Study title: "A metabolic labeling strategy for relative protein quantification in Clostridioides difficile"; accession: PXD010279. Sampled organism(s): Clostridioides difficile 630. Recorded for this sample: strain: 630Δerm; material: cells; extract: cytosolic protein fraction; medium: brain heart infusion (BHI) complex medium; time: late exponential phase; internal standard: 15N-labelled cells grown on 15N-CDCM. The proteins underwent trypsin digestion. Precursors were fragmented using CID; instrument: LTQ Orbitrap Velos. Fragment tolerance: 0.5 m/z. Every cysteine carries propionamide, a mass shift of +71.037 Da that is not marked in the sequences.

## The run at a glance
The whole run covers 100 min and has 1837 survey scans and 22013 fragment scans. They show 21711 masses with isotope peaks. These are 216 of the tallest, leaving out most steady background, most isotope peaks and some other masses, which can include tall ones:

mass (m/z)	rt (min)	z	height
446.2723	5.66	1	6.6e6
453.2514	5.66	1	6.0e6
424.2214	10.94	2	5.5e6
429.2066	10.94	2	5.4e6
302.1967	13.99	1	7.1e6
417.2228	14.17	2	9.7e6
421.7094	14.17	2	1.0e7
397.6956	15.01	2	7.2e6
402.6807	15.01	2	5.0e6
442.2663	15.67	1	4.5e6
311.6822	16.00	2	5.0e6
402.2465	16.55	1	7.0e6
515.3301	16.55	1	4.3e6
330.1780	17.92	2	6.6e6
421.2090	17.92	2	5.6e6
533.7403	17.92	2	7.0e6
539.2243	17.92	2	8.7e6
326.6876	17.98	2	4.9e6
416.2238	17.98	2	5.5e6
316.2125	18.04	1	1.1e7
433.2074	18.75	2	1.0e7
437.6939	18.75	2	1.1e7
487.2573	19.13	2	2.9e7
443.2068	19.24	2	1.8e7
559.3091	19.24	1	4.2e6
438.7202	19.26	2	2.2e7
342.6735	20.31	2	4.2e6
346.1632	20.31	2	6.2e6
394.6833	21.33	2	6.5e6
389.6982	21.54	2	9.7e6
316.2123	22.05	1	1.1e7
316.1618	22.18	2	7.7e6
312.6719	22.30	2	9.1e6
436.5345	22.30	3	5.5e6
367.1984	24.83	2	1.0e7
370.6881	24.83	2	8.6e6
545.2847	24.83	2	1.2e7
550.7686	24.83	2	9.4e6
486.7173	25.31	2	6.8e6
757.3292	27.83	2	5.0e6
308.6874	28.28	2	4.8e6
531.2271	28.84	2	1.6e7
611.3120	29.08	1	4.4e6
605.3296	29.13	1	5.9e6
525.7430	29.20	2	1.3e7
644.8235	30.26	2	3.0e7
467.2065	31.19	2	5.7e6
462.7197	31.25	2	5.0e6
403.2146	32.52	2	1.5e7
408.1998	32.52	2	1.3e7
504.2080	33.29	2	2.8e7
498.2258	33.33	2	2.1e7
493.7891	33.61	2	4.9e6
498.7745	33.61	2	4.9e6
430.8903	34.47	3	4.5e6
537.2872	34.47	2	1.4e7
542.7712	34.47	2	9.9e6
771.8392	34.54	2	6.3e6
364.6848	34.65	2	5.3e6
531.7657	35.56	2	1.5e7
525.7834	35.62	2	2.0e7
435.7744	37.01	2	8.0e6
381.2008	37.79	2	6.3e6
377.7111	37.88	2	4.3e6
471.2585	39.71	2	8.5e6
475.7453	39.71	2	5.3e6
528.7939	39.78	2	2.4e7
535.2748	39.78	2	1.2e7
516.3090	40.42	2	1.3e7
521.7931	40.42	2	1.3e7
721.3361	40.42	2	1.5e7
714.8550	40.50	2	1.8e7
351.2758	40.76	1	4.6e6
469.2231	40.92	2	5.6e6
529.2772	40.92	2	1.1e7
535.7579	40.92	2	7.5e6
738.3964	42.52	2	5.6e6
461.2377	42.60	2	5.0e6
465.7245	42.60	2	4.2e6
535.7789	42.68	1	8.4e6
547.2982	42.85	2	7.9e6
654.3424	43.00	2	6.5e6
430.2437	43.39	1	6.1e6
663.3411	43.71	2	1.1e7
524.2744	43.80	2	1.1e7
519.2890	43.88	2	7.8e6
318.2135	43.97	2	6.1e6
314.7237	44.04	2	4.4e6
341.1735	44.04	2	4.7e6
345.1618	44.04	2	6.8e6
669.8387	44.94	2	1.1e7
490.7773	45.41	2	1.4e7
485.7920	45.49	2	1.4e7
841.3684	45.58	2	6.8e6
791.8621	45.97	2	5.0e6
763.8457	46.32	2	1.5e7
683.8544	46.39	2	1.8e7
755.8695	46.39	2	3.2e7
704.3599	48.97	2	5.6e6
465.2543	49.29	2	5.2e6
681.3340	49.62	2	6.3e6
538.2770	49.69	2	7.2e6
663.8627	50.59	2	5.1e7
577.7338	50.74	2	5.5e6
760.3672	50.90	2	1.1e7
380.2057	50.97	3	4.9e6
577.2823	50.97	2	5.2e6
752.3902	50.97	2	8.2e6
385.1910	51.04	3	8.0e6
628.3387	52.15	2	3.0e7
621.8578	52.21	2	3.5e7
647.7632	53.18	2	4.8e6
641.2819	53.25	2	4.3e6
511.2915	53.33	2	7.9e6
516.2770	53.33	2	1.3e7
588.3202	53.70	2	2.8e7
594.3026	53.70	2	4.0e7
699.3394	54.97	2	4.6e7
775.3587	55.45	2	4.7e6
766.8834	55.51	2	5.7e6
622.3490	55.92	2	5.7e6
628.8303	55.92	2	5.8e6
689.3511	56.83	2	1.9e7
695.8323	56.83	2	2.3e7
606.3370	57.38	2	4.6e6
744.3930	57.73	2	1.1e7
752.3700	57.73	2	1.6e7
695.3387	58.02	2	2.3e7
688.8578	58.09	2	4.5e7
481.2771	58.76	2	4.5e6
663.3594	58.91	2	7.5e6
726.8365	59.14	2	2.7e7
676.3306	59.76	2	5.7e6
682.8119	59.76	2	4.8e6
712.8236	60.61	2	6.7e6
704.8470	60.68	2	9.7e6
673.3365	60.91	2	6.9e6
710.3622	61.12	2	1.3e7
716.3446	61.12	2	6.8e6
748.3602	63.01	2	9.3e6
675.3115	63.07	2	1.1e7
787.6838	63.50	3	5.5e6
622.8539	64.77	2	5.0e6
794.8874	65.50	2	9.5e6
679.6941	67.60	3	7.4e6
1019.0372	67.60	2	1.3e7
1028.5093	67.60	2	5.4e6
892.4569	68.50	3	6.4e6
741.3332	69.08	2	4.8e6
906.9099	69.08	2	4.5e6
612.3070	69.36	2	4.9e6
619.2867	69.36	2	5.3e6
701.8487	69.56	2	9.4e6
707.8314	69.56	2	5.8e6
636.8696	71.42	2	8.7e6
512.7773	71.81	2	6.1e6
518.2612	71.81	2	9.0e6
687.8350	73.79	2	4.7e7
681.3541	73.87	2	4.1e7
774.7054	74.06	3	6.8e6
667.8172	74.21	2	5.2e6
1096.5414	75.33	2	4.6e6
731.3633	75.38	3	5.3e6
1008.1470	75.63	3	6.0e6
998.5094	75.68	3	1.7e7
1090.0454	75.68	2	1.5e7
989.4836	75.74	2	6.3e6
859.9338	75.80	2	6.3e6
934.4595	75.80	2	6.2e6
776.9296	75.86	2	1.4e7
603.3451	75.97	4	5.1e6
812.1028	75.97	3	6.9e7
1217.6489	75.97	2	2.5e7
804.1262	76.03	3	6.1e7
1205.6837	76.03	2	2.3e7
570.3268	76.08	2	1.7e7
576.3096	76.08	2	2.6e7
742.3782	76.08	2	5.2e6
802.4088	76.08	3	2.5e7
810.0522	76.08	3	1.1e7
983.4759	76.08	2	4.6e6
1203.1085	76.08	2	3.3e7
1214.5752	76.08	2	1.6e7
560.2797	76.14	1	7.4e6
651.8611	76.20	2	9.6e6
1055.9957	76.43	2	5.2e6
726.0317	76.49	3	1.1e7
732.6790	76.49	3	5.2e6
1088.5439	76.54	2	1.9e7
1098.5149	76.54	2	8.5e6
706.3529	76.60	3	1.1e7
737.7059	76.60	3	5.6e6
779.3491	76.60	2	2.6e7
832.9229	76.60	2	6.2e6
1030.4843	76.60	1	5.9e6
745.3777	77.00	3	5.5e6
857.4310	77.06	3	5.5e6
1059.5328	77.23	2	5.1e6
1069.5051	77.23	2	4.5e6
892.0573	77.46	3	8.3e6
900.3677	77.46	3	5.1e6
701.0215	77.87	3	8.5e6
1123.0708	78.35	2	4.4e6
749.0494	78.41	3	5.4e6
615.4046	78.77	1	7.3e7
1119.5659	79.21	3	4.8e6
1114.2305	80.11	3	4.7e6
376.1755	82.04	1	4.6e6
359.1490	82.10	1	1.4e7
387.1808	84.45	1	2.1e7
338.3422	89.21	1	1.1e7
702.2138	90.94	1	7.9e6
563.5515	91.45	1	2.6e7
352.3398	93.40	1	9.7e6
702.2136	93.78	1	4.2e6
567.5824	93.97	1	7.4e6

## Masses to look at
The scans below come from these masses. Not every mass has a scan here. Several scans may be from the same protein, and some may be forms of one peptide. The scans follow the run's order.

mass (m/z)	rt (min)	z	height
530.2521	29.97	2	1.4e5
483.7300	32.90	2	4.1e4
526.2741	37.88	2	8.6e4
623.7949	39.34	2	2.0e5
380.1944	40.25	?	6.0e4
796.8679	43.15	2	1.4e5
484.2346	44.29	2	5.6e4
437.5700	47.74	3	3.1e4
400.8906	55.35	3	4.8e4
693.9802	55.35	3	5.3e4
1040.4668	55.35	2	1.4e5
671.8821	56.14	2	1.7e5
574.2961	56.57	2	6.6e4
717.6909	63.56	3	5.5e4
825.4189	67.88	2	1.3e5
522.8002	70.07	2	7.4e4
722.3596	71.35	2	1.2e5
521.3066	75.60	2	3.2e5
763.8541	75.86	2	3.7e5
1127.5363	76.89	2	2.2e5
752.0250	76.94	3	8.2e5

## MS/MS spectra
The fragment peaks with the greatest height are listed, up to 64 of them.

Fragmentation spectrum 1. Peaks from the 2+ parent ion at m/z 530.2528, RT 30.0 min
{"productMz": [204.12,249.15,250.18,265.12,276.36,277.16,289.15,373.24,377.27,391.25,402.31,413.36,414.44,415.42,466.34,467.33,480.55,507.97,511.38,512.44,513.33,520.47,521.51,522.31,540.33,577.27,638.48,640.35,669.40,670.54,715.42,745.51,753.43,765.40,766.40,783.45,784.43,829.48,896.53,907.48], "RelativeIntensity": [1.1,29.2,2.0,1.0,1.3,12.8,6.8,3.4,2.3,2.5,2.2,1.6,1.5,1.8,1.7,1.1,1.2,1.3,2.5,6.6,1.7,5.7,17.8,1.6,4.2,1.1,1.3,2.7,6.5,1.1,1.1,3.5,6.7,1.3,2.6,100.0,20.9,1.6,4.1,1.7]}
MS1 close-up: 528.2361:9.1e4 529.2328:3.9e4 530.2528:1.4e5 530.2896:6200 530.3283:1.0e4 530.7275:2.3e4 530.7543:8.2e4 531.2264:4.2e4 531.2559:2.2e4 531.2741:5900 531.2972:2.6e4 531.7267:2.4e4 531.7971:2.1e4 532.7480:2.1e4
What each peak is:
377.27 y3 +TEK
540.33 y4 +Y
669.40 y5 +E
783.45 y6 +N
277.16 b2 +YI
391.25 b3 +N
520.47 b4 +E
784.43 b6 +YT
373.24 b3-H2O
249.15 a2
521.51 parent-H2O(2+)
670.54 y5+i
Proposed sequence: YINEYTEK (prob. 0.99)

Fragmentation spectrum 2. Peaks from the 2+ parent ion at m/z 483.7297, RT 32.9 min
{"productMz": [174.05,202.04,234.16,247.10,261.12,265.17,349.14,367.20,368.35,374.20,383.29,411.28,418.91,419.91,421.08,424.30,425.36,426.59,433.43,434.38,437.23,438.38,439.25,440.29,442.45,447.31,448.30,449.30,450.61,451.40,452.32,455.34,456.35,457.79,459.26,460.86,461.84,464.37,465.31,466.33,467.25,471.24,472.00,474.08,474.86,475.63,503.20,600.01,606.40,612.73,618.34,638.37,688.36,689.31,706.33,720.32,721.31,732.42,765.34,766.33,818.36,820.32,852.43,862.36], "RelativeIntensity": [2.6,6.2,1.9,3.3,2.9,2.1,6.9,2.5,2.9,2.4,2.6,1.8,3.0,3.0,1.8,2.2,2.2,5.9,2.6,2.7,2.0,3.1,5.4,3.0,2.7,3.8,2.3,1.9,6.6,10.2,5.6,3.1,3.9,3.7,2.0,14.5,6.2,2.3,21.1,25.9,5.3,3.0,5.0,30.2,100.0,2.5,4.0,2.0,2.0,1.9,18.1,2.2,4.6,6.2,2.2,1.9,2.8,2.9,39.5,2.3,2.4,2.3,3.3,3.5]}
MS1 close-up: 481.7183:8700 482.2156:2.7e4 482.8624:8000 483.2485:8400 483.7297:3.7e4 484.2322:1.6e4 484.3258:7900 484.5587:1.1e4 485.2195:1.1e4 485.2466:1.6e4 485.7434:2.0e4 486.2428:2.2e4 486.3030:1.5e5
What each peak is:
261.12 y2 +NK
374.20 y3 +I
503.20 y4 +E
618.34 y5 +D
765.34 y6 +F
852.43 y7 +S
202.04 b2 +NS
349.14 b3 +F
706.33 b6 +DEI
820.32 b7 +N
688.36 b6-H2O
689.31 b6-NH3
174.05 a2
474.86 parent-H2O(2+)
766.33 y6+i
Proposed sequence: NSFDEINK (prob. 0.99)

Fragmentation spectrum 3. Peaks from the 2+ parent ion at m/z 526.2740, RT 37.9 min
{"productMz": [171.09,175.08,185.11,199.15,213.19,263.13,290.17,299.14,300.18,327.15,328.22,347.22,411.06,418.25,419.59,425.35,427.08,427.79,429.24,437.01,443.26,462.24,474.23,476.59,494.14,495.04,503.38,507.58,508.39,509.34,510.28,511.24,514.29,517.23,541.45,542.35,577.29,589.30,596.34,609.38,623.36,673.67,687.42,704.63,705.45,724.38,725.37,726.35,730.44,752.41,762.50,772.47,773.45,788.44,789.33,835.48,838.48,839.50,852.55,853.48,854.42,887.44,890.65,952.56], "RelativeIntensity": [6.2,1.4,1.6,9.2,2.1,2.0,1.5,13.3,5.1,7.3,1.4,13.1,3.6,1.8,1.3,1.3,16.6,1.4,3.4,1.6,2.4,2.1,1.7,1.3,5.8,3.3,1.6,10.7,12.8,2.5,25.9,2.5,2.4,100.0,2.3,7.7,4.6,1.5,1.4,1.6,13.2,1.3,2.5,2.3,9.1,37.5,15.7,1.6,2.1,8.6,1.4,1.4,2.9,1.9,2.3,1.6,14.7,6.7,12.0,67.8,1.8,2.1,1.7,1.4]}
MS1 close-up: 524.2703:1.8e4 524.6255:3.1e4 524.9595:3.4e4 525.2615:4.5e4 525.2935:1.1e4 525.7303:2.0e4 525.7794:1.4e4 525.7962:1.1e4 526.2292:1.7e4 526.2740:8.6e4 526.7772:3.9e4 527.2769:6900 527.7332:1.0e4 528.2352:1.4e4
What each peak is:
510.28 y4
623.36 y5 +I
752.41 y6 +E
300.18 b3 +LEG
429.24 b4 +E
542.35 b5 +I
514.29 a5
517.23 parent-H2O(2+)
511.24 y4+i
Proposed sequence: LEGEIATYR (prob. 0.35)

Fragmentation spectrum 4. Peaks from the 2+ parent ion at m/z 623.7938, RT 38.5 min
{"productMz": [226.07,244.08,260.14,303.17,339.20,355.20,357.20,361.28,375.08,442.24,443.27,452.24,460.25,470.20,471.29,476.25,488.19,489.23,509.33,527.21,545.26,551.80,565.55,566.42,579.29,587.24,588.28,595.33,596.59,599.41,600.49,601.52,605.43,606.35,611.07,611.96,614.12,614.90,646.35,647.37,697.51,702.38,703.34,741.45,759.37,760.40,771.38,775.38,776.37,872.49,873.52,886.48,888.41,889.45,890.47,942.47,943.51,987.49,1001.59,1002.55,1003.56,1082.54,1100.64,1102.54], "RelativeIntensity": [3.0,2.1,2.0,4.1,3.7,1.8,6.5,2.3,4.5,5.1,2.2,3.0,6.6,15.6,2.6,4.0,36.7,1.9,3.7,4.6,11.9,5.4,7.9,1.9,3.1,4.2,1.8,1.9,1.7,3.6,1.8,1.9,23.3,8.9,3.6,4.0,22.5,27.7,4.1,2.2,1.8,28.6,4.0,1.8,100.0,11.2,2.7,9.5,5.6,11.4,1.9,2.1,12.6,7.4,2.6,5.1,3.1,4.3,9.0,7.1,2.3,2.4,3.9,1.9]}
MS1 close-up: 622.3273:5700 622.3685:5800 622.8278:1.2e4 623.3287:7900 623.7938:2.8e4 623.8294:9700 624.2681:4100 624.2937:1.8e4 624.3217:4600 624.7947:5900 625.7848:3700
What each peak is:
361.28 y3 +TLK
476.25 y4 +D
605.43 y5 +E
702.38 y6 +P
759.37 y7 +G
872.49 y8 +L
551.80 y10(2+) +DD
375.08 b4
488.19 b5 +L
545.26 b6 +G
771.38 b8 +PE
886.48 b9 +D
357.20 b4-H2O
470.20 b5-H2O
527.21 b6-H2O
1082.54 b11-H2O
460.25 a5
614.90 parent-H2O(2+)
471.29 b5-H2O+i
489.23 b5+i
606.35 y5+i
703.34 y6+i
760.40 y7+i
873.52 y8+i
Proposed sequence: GSDDLGPEDTLK (prob. 0.99)

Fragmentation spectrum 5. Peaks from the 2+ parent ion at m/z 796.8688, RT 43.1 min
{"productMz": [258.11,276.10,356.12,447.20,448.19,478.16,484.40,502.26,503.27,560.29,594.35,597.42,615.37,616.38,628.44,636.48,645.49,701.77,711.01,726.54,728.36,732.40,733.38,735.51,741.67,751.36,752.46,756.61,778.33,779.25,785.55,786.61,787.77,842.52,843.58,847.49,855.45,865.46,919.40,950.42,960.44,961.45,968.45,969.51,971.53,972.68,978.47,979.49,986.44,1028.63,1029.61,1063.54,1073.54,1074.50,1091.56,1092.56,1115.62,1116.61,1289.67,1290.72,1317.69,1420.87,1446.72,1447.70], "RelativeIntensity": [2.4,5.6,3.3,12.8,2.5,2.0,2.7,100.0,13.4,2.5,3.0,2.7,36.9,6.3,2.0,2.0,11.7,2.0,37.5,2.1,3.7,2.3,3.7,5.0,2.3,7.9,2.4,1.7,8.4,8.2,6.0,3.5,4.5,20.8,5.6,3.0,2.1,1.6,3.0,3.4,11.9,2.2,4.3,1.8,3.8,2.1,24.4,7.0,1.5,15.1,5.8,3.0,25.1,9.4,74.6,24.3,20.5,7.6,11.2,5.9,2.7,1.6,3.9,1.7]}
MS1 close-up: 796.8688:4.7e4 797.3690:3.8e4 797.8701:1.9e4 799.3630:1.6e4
What each peak is:
502.26 y4
615.37 y5 +L
728.36 y6 +I
785.55 y7 +G
842.52 y8 +G
971.53 y9 +E
1028.63 y10 +G
1115.62 y11 +S
1289.67 y12 +C
645.49 y12(2+)
711.01 y13(2+) +M
478.16 b4
751.36 b7 +SGE
865.46 b9 +GG
978.47 b10 +I
1091.56 b11 +L
1317.69 b13 +PE
1446.72 b14 +E
484.40 y4-H2O
597.42 y5-H2O
733.38 b7-H2O
847.49 b9-H2O
960.44 b10-H2O
1073.54 b11-H2O
594.35 a6
950.42 a10
1063.54 a11
503.27 y4+i
616.38 y5+i
752.46 b7+i
786.61 y7+i
843.58 y8+i
972.68 y9+i
979.49 b10+i
1029.61 y10+i
1074.50 b11-H2O+i
1092.56 b11+i
1116.61 y11+i
1290.72 y12+i
1447.70 b14+i
Proposed sequence: TAMCSGEGGILPEEK (prob. 0.99)

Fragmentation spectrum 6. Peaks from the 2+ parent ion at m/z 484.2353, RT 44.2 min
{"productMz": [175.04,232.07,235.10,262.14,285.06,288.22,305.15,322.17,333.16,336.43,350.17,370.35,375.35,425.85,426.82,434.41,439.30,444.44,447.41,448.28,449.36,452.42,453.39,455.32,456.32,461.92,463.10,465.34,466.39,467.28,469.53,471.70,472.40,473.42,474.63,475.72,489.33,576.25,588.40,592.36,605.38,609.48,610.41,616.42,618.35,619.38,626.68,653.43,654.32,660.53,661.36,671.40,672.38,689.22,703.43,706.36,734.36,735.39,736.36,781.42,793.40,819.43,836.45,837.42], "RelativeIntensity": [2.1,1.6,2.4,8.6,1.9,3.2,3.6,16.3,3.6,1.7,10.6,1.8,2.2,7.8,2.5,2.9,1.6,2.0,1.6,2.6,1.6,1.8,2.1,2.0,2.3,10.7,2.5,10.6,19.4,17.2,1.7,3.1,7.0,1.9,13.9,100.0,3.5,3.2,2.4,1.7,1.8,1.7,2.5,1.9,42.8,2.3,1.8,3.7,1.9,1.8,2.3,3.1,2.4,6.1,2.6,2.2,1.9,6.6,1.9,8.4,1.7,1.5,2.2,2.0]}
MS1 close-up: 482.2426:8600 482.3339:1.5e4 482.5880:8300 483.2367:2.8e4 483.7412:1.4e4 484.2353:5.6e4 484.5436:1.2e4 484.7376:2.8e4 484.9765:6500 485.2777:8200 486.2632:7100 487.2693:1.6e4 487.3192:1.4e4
What each peak is:
175.04 y1 +R
262.14 y2 +S
375.35 y3 +I
489.33 y4 +N
618.35 y5 +E
781.42 y6 +Y
350.17 b2 +WY
706.36 b5 +ENI
576.25 b4-NH3
689.22 b5-NH3
322.17 a2
475.72 parent-H2O(2+)
619.38 y5+i
Proposed sequence: WYENISR (prob. 0.99)

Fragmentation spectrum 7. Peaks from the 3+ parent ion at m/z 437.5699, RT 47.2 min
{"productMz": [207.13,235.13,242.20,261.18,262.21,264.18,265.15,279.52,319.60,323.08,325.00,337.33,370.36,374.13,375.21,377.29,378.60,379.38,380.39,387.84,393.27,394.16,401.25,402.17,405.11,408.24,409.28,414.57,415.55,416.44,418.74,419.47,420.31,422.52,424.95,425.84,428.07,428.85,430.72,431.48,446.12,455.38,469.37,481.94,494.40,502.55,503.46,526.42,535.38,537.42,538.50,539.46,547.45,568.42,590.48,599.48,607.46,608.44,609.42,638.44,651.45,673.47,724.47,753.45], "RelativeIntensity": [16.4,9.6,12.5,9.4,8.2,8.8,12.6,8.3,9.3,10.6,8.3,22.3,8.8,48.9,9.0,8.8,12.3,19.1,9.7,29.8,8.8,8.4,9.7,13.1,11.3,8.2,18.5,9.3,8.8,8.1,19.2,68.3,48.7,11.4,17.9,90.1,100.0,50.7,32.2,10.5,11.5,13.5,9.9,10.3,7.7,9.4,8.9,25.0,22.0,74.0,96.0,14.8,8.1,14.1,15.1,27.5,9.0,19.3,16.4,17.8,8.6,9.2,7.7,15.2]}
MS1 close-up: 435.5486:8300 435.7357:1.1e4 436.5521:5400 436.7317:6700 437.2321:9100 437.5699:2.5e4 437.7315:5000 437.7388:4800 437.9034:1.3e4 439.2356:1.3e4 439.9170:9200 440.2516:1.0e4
What each peak is:
261.18 y2 +NK
374.13 y3 +I
537.42 y4 +Y
638.44 y5 +T
753.45 y6 +D
377.29 y6(2+)
535.38 y9(2+) +TSQ
599.48 y10(2+) +K
242.20 b2 +LK
673.47 b6
337.33 b6(2+)
387.84 b7(2+) +T
469.37 b8(2+) +Y
375.21 y3+i
Proposed sequence: LKTSQDTYINK (prob. 0.99)

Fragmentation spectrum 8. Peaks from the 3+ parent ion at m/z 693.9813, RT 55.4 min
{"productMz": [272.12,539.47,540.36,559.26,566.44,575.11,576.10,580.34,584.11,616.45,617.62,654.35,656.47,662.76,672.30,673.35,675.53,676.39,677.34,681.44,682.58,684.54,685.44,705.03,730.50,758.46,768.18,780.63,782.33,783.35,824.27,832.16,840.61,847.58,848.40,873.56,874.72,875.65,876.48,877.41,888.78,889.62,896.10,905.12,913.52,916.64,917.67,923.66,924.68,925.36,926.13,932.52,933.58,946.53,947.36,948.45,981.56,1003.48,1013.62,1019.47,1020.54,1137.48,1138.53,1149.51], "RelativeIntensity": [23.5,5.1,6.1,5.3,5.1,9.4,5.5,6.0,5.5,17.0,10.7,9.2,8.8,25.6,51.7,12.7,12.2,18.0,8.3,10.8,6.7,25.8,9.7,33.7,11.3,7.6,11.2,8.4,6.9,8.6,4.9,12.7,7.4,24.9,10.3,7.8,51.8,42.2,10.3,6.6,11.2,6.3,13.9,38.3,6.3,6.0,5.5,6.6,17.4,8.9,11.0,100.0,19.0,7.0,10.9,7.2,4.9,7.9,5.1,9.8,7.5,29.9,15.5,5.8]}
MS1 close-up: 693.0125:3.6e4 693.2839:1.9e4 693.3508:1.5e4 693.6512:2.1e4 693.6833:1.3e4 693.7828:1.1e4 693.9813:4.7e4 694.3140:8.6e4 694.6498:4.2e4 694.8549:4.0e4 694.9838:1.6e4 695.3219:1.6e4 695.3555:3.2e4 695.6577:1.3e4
What each peak is:
758.46 y7
539.47 y10(2+) +GFD
575.11 y11(2+) +A
656.47 y12(2+) +Y
705.03 y13(2+) +P
840.61 y16(2+) +TGL
559.26 b6
672.30 b7 +L
932.52 b9 +PY
1003.48 b10 +A
847.58 b17(2+)
654.35 b7-H2O
681.44 b14-H2O(2+)
272.12 y2 or b3
896.10 b18-H2O(2+) or y17-H2O(2+)
905.12 y17(2+) or b18(2+)
673.35 b7+i
933.58 b9+i
Proposed sequence: AAEETGLPYAGFDGDQADPR (prob. 0.99)

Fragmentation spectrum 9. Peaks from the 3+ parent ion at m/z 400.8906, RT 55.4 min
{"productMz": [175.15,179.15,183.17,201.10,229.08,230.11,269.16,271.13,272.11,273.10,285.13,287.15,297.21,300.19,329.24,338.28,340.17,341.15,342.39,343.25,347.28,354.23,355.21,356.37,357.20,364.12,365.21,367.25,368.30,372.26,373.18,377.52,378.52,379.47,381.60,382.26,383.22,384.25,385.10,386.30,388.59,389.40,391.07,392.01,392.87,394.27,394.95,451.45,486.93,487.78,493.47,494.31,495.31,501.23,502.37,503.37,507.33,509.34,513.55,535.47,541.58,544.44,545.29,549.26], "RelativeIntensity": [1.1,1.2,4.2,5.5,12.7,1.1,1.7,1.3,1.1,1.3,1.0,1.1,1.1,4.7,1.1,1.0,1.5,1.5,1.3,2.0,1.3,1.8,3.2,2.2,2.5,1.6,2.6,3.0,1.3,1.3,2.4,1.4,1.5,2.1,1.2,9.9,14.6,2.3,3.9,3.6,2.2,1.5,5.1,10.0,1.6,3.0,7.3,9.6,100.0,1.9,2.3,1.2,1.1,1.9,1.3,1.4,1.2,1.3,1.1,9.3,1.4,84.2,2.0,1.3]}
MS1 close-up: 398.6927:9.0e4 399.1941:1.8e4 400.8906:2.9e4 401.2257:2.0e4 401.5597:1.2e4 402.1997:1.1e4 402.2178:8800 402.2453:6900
What each peak is:
451.45 y7(2+)
486.93 y8(2+) +A
544.44 y9(2+) +D
229.08 b2 +ID
300.19 b3 +A
535.47 y9-H2O(2+)
201.10 a2
Proposed sequence: IDALNEEIKR (prob. 0.85)

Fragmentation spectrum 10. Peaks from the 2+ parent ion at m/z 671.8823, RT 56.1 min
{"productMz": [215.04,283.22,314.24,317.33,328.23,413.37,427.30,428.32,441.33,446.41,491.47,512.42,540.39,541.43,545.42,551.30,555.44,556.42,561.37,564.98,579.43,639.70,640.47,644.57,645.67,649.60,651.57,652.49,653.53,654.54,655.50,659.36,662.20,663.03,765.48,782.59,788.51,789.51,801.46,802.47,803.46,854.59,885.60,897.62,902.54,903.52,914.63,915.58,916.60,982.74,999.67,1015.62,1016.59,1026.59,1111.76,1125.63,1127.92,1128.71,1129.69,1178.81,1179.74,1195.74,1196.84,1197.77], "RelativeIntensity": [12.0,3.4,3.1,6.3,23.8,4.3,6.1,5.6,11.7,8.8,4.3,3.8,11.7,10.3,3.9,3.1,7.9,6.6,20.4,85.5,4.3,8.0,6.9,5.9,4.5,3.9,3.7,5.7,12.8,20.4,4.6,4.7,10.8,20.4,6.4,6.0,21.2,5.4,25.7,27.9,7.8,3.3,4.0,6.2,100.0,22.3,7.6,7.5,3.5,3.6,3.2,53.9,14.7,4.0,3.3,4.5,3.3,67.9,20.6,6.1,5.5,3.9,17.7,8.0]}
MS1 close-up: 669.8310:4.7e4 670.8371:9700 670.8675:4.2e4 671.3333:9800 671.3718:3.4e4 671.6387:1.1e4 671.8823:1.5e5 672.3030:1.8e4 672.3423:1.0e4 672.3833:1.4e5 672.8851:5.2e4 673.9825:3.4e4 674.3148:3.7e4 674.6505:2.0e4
What each peak is:
317.33 y3 +GIK
446.41 y4 +E
561.37 y5 +D
788.51 y7 +NI
902.54 y8 +N
1015.62 y9 +I
1128.71 y10 +L
564.98 y10(2+)
328.23 b3 +TIL
441.33 b4 +I
555.44 b5 +N
782.59 b7 +NI
897.62 b8 +D
1026.59 b9 +E
1196.84 b11 +GI
885.60 y8-NH3
1111.76 y10-NH3
651.57 b6-H2O
652.49 b6-NH3
765.48 b7-NH3
1178.81 b11-H2O
413.37 a4
663.03 parent-H2O(2+)
789.51 y7+i
903.52 y8+i
1016.59 y9+i
1129.69 y10+i
1197.77 b11+i
Proposed sequence: TILINNIDEGIK (prob. 0.99)

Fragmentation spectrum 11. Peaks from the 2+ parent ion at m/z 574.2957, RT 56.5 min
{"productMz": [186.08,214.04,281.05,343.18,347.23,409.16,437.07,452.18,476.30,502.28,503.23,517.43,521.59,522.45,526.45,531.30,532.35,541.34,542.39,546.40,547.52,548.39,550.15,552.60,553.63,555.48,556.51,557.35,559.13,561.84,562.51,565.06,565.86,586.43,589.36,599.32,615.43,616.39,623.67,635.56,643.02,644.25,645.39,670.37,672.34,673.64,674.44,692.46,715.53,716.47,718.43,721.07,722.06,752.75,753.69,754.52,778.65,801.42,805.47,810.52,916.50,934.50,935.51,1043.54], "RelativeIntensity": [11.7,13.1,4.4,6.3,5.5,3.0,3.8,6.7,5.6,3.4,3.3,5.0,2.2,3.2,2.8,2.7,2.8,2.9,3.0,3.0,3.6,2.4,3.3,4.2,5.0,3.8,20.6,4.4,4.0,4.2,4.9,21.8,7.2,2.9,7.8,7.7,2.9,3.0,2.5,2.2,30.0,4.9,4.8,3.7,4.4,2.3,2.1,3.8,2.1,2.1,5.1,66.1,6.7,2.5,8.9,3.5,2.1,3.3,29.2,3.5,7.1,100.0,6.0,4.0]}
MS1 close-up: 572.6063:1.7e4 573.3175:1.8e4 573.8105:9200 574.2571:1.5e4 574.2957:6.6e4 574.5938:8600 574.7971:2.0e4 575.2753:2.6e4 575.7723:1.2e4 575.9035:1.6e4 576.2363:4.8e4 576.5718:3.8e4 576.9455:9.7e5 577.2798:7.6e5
What each peak is:
347.23 y3 +SLK
476.30 y4 +E
589.36 y5 +I
718.43 y6 +E
805.47 y7 +S
934.50 y8 +E
214.04 b2 +NV
343.18 b3 +E
672.34 b6 +SEI
801.42 b7 +E
916.50 y8-H2O
541.34 b5-H2O
186.08 a2
531.30 a5
565.06 parent-H2O(2+)
935.51 y8+i
Proposed sequence: NVESEIESLK (prob. 0.99)

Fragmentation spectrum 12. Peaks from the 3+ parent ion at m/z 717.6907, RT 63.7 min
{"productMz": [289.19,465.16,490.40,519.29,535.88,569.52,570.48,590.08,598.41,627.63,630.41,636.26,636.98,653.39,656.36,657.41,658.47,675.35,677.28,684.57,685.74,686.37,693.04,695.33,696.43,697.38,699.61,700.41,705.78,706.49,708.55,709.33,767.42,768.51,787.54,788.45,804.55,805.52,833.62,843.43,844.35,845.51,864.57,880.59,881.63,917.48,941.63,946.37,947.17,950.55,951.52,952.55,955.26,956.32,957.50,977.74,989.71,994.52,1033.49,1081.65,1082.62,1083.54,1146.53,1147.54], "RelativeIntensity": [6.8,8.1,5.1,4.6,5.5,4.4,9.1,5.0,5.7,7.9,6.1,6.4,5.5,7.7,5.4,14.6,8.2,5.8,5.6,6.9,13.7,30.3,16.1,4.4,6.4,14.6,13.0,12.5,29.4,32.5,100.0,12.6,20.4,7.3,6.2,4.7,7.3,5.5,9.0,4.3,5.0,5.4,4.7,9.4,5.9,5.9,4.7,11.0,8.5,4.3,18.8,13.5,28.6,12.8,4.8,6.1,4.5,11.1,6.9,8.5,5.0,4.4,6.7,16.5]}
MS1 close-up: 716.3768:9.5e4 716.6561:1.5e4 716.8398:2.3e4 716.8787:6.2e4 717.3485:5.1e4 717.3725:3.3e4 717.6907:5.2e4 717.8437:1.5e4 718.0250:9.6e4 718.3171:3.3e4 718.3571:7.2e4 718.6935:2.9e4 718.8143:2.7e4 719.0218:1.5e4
What each peak is:
490.40 y4
653.39 y5 +Y
767.42 y6 +N
880.59 y7 +L
994.52 y8 +N
1081.65 y9 +S
598.41 y10(2+) +N
833.62 y14(2+)
955.26 y16(2+) +NE
843.43 b7
535.88 b9(2+) +LN
693.04 b12(2+) +SNL
570.48 b10-H2O(2+)
768.51 y6+i
881.63 y7+i
1082.62 y9+i
Proposed sequence: LENEKNDLNSNLNYTLEK (prob. 0.99)

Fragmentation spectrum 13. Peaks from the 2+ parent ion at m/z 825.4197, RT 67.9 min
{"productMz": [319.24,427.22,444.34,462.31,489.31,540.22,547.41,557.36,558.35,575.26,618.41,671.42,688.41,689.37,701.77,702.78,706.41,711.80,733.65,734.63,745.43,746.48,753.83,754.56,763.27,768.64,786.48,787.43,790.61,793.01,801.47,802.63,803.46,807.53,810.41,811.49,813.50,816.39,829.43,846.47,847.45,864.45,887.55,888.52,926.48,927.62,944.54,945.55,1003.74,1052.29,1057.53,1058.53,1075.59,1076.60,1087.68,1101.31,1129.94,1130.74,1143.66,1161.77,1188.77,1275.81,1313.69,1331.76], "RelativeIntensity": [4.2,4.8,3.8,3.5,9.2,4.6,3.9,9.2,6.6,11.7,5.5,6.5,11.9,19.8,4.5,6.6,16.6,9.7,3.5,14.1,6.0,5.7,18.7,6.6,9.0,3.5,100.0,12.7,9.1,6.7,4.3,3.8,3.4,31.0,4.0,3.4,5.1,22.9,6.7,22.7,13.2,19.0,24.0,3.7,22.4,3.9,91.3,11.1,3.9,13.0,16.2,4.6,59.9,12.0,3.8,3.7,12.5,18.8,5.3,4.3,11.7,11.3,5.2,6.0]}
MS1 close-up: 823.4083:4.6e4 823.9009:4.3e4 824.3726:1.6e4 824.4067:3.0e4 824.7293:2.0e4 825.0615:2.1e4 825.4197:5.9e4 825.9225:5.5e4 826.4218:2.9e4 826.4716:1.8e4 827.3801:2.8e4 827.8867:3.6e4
What each peak is:
319.24 y3 +SGR
489.31 y5 +GL
618.41 y6 +E
786.48 y8 +PA
887.55 y9 +T
944.54 y10 +G
1075.59 y11 +M
1188.77 y12 +L
1275.81 y13 +S
462.31 b4
575.26 b5 +L
706.41 b6 +M
864.45 b8 +GT
1161.77 b11 +PAE
1331.76 b13 +GL
671.42 y7-H2O
926.48 y10-H2O
1057.53 y11-H2O
557.36 b5-H2O
688.41 b6-H2O
745.43 b7-H2O
846.47 b8-H2O
1143.66 b11-H2O
1313.69 b13-H2O
547.41 a5
689.37 y7 or b6-NH3
816.39 parent-H2O(2+)
787.43 y8+i
888.52 y9+i
927.62 y10-H2O+i
945.55 y10+i
1076.60 y11+i
Proposed sequence: LNFSLMGTPAEGLSGR (prob. 0.99)

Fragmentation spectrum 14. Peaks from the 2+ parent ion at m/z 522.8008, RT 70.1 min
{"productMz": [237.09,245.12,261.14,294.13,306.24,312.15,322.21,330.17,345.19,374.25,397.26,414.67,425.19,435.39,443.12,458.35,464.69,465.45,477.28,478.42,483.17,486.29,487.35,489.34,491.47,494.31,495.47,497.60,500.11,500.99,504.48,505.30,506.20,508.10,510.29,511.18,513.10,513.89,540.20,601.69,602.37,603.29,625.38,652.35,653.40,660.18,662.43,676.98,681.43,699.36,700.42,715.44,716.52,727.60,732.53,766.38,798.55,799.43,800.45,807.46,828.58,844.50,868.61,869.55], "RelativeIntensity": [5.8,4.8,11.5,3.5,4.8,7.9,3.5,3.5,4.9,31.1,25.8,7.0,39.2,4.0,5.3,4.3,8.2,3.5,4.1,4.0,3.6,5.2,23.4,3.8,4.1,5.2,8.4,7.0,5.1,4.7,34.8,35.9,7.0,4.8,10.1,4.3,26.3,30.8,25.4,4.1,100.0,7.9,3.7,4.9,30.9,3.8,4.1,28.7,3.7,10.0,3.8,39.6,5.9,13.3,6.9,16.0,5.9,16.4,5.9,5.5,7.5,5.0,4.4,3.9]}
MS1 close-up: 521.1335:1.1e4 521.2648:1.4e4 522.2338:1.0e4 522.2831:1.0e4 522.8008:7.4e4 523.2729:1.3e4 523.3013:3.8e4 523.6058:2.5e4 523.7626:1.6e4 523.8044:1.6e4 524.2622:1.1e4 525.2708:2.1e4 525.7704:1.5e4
What each peak is:
261.14 y2 +NK
374.25 y3 +L
487.35 y4 +I
602.37 y5 +D
715.44 y6 +I
828.58 y7 +I
330.17 b3 +ESI
312.15 b3-H2O
425.19 b4-H2O
540.20 b5-H2O
653.40 b6-H2O
766.38 b7-H2O
513.89 parent-H2O(2+)
603.29 y5+i
716.52 y6+i
Proposed sequence: ESIIDILNK (prob. 0.99)

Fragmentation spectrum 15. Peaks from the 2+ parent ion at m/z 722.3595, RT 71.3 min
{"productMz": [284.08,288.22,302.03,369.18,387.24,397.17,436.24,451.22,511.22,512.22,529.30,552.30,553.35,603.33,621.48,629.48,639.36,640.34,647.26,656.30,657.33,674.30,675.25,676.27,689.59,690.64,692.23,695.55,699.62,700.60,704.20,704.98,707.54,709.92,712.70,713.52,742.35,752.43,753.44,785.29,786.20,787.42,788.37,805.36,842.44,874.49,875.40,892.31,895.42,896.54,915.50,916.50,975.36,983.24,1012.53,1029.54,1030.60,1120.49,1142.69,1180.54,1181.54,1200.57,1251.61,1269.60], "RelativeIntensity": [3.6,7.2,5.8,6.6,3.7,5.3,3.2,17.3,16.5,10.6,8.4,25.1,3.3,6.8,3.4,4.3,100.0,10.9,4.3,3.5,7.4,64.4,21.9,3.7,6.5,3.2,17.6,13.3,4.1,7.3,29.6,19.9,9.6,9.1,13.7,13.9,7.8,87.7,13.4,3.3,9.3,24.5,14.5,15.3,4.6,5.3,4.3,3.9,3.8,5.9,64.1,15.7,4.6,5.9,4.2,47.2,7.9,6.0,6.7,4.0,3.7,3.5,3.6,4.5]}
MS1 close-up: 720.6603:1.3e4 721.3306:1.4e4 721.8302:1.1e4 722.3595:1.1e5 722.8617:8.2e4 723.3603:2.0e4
What each peak is:
288.22 y2 +LR
451.22 y3 +Y
552.30 y4 +T
639.36 y5 +S
752.43 y6 +L
915.50 y7 +Y
1029.54 y8 +N
1142.69 y9 +L
629.48 y10(2+) +D
302.03 b3 +EGD
529.30 b5 +LN
692.23 b6 +Y
805.36 b7 +L
892.31 b8 +S
1269.60 b11 +TYL
1012.53 y8-NH3
284.08 b3-H2O
397.17 b4-H2O
511.22 b5-H2O
674.30 b6-H2O
787.42 b7-H2O
874.49 b8-H2O
975.36 b9-H2O
1251.61 b11-H2O
387.24 a4
713.52 parent-H2O(2+)
553.35 y4+i
640.34 y5+i
753.44 y6+i
916.50 y7+i
1030.60 y8+i
Proposed sequence: EGDLNYLSTYLR (prob. 0.99)

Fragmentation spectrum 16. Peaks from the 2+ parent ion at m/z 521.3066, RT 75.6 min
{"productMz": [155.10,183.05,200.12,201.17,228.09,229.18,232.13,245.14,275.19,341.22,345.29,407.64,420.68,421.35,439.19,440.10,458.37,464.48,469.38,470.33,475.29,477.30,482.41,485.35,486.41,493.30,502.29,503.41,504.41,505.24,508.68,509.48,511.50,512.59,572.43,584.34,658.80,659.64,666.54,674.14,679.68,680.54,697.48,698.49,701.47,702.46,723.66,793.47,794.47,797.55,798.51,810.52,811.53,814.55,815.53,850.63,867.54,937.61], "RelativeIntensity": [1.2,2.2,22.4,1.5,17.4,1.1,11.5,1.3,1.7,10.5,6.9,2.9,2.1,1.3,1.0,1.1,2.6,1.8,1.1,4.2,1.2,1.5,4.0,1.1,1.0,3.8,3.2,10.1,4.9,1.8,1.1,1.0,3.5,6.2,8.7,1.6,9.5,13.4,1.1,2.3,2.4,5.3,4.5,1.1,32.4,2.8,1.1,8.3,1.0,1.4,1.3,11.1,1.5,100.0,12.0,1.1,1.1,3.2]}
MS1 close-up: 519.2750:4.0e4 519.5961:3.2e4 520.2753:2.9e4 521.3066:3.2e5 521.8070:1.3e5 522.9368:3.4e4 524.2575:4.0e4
What each peak is:
232.13 y2 +GR
345.29 y3 +L
458.37 y4 +I
572.43 y5 +N
701.47 y6 +E
814.55 y7 +I
228.09 b2 +NI
341.22 b3 +I
470.33 b4 +E
697.48 b6 +NI
810.52 b7 +L
680.54 b6-NH3
793.47 b7-NH3
200.12 a2
512.59 parent-H2O(2+)
698.49 b6+i
702.46 y6+i
794.47 b7-NH3+i
811.53 b7+i
815.53 y7+i
Proposed sequence: NIIENILGR (prob. 0.99)

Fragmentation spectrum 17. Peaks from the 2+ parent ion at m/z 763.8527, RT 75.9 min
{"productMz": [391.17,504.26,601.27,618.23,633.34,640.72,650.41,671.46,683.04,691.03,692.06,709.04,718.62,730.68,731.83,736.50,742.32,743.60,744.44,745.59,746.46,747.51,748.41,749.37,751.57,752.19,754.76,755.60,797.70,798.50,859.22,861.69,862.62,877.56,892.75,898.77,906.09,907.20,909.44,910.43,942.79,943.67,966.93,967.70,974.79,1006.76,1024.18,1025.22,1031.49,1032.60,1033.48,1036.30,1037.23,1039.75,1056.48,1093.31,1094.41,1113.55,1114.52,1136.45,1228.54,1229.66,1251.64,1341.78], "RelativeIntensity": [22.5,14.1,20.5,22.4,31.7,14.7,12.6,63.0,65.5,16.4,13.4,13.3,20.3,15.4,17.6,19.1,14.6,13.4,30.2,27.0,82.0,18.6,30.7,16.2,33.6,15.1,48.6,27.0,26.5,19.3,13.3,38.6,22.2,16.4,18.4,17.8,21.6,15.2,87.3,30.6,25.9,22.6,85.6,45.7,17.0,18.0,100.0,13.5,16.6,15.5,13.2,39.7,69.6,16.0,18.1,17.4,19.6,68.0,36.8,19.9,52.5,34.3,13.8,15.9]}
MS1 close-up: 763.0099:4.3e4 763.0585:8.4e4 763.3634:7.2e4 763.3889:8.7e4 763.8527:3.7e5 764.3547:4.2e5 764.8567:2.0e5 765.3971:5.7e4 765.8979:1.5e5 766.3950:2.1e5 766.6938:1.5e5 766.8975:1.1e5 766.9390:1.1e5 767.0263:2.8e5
What each peak is:
391.17 y3 +DEK
504.26 y4 +L
633.34 y5 +E
909.44 y7 +FE
1056.48 y8 +F
1113.55 y9 +G
1228.54 y10 +D
1341.78 y11 +L
671.46 y11(2+)
618.23 b6
1136.45 b10
1251.64 b11 +D
601.27 b6-NH3
754.76 parent-H2O(2+)
910.43 y7+i
1114.52 y9+i
1229.66 y10+i
Proposed sequence: ANLDGFFEELDEK (prob. 0.99)

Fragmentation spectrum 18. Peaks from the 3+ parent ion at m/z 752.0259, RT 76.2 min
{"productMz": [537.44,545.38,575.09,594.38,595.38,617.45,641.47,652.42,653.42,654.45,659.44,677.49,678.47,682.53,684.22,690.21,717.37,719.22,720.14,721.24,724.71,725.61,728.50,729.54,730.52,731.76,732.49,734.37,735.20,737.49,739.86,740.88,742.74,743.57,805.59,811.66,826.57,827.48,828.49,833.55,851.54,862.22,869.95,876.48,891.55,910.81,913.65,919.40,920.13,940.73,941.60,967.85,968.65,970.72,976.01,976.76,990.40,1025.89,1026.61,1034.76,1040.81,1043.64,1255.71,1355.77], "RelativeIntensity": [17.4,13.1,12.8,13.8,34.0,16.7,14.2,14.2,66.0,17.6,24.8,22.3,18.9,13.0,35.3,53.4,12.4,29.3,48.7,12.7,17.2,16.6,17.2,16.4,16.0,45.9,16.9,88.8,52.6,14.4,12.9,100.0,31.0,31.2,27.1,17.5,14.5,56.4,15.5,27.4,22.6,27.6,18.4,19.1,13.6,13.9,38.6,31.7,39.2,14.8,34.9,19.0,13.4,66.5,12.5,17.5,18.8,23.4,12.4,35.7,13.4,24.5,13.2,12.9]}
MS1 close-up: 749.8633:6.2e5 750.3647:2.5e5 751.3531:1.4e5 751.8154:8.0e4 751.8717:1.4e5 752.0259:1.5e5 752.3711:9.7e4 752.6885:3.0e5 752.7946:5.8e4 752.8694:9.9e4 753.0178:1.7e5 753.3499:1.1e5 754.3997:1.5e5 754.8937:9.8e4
What each peak is:
617.45 y5
990.40 y8 +NMQ
811.66 y13(2+)
862.22 y14(2+) +T
919.40 y15(2+) +D
976.01 y16(2+) +L
1040.81 y17(2+) +E
690.21 b12(2+)
876.48 y7 or b15(2+)
Proposed sequence: SSELDTINKEFNMQNENLK (prob. 0.85)

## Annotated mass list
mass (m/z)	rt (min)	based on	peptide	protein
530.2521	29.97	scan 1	YINEYTEK	smc
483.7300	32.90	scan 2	NSFDEINK	smc
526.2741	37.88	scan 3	LEGEIATYR (only a guess)	-
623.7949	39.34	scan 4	GSDDLGPEDTLK	nrdD
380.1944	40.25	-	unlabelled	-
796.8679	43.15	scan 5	TAMCSGEGGILPEEK	Oxidative stress glutamate synthase (Q18A21)
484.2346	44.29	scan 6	WYENISR	hadB
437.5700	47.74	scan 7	LKTSQDTYINK	smc
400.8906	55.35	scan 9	IDALNEEIKR	smc
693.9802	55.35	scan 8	AAEETGLPYAGFDGDQADPR	hadB
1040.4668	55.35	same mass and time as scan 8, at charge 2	AAEETGLPYAGFDGDQADPR	hadB
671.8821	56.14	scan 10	TILINNIDEGIK	smc
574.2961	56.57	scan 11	NVESEIESLK	smc
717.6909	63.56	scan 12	LENEKNDLNSNLNYTLEK	smc
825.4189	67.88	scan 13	LNFSLMGTPAEGLSGR	nrdD
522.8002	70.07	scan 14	ESIIDILNK	smc
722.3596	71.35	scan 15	EGDLNYLSTYLR	Oxidative stress glutamate synthase (Q18A21)
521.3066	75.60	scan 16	NIIENILGR	smc
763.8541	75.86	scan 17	ANLDGFFEELDEK	nrdD
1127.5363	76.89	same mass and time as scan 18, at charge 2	SSELDTINKEFNMQNENLK	smc
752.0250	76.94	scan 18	SSELDTINKEFNMQNENLK	smc

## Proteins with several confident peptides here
- Scans 1, 2, 7, 9, 10, 11, 12, 14, 16 and 18: 10 peptides of Chromosome partition protein Smc (smc, Q18BB2). These scans cover residues 386-394, 434-452, 614-634, 676-683, 735-744, 750-767, 789-798, 899-906 and 932-942 of its 1184 residues.
- Scans 4, 13 and 17: 3 peptides of Anaerobic ribonucleoside triphosphate reductase (nrdD, Q18CJ6). These scans cover residues 500-512, 546-557 and 614-629 of its 783 residues.
- Scans 5 and 15: 2 peptides of Oxidative stress glutamate synthase (CD630_08280, Q18A21). These scans cover residues 71-82 and 185-199 of its 480 residues.
- Scans 6 and 8: 2 peptides of (R)-2-hydroxyisocaproyl-CoA dehydratase alpha subunit (hadB, Q5U924). These scans cover residues 123-129 and 360-379 of its 408 residues.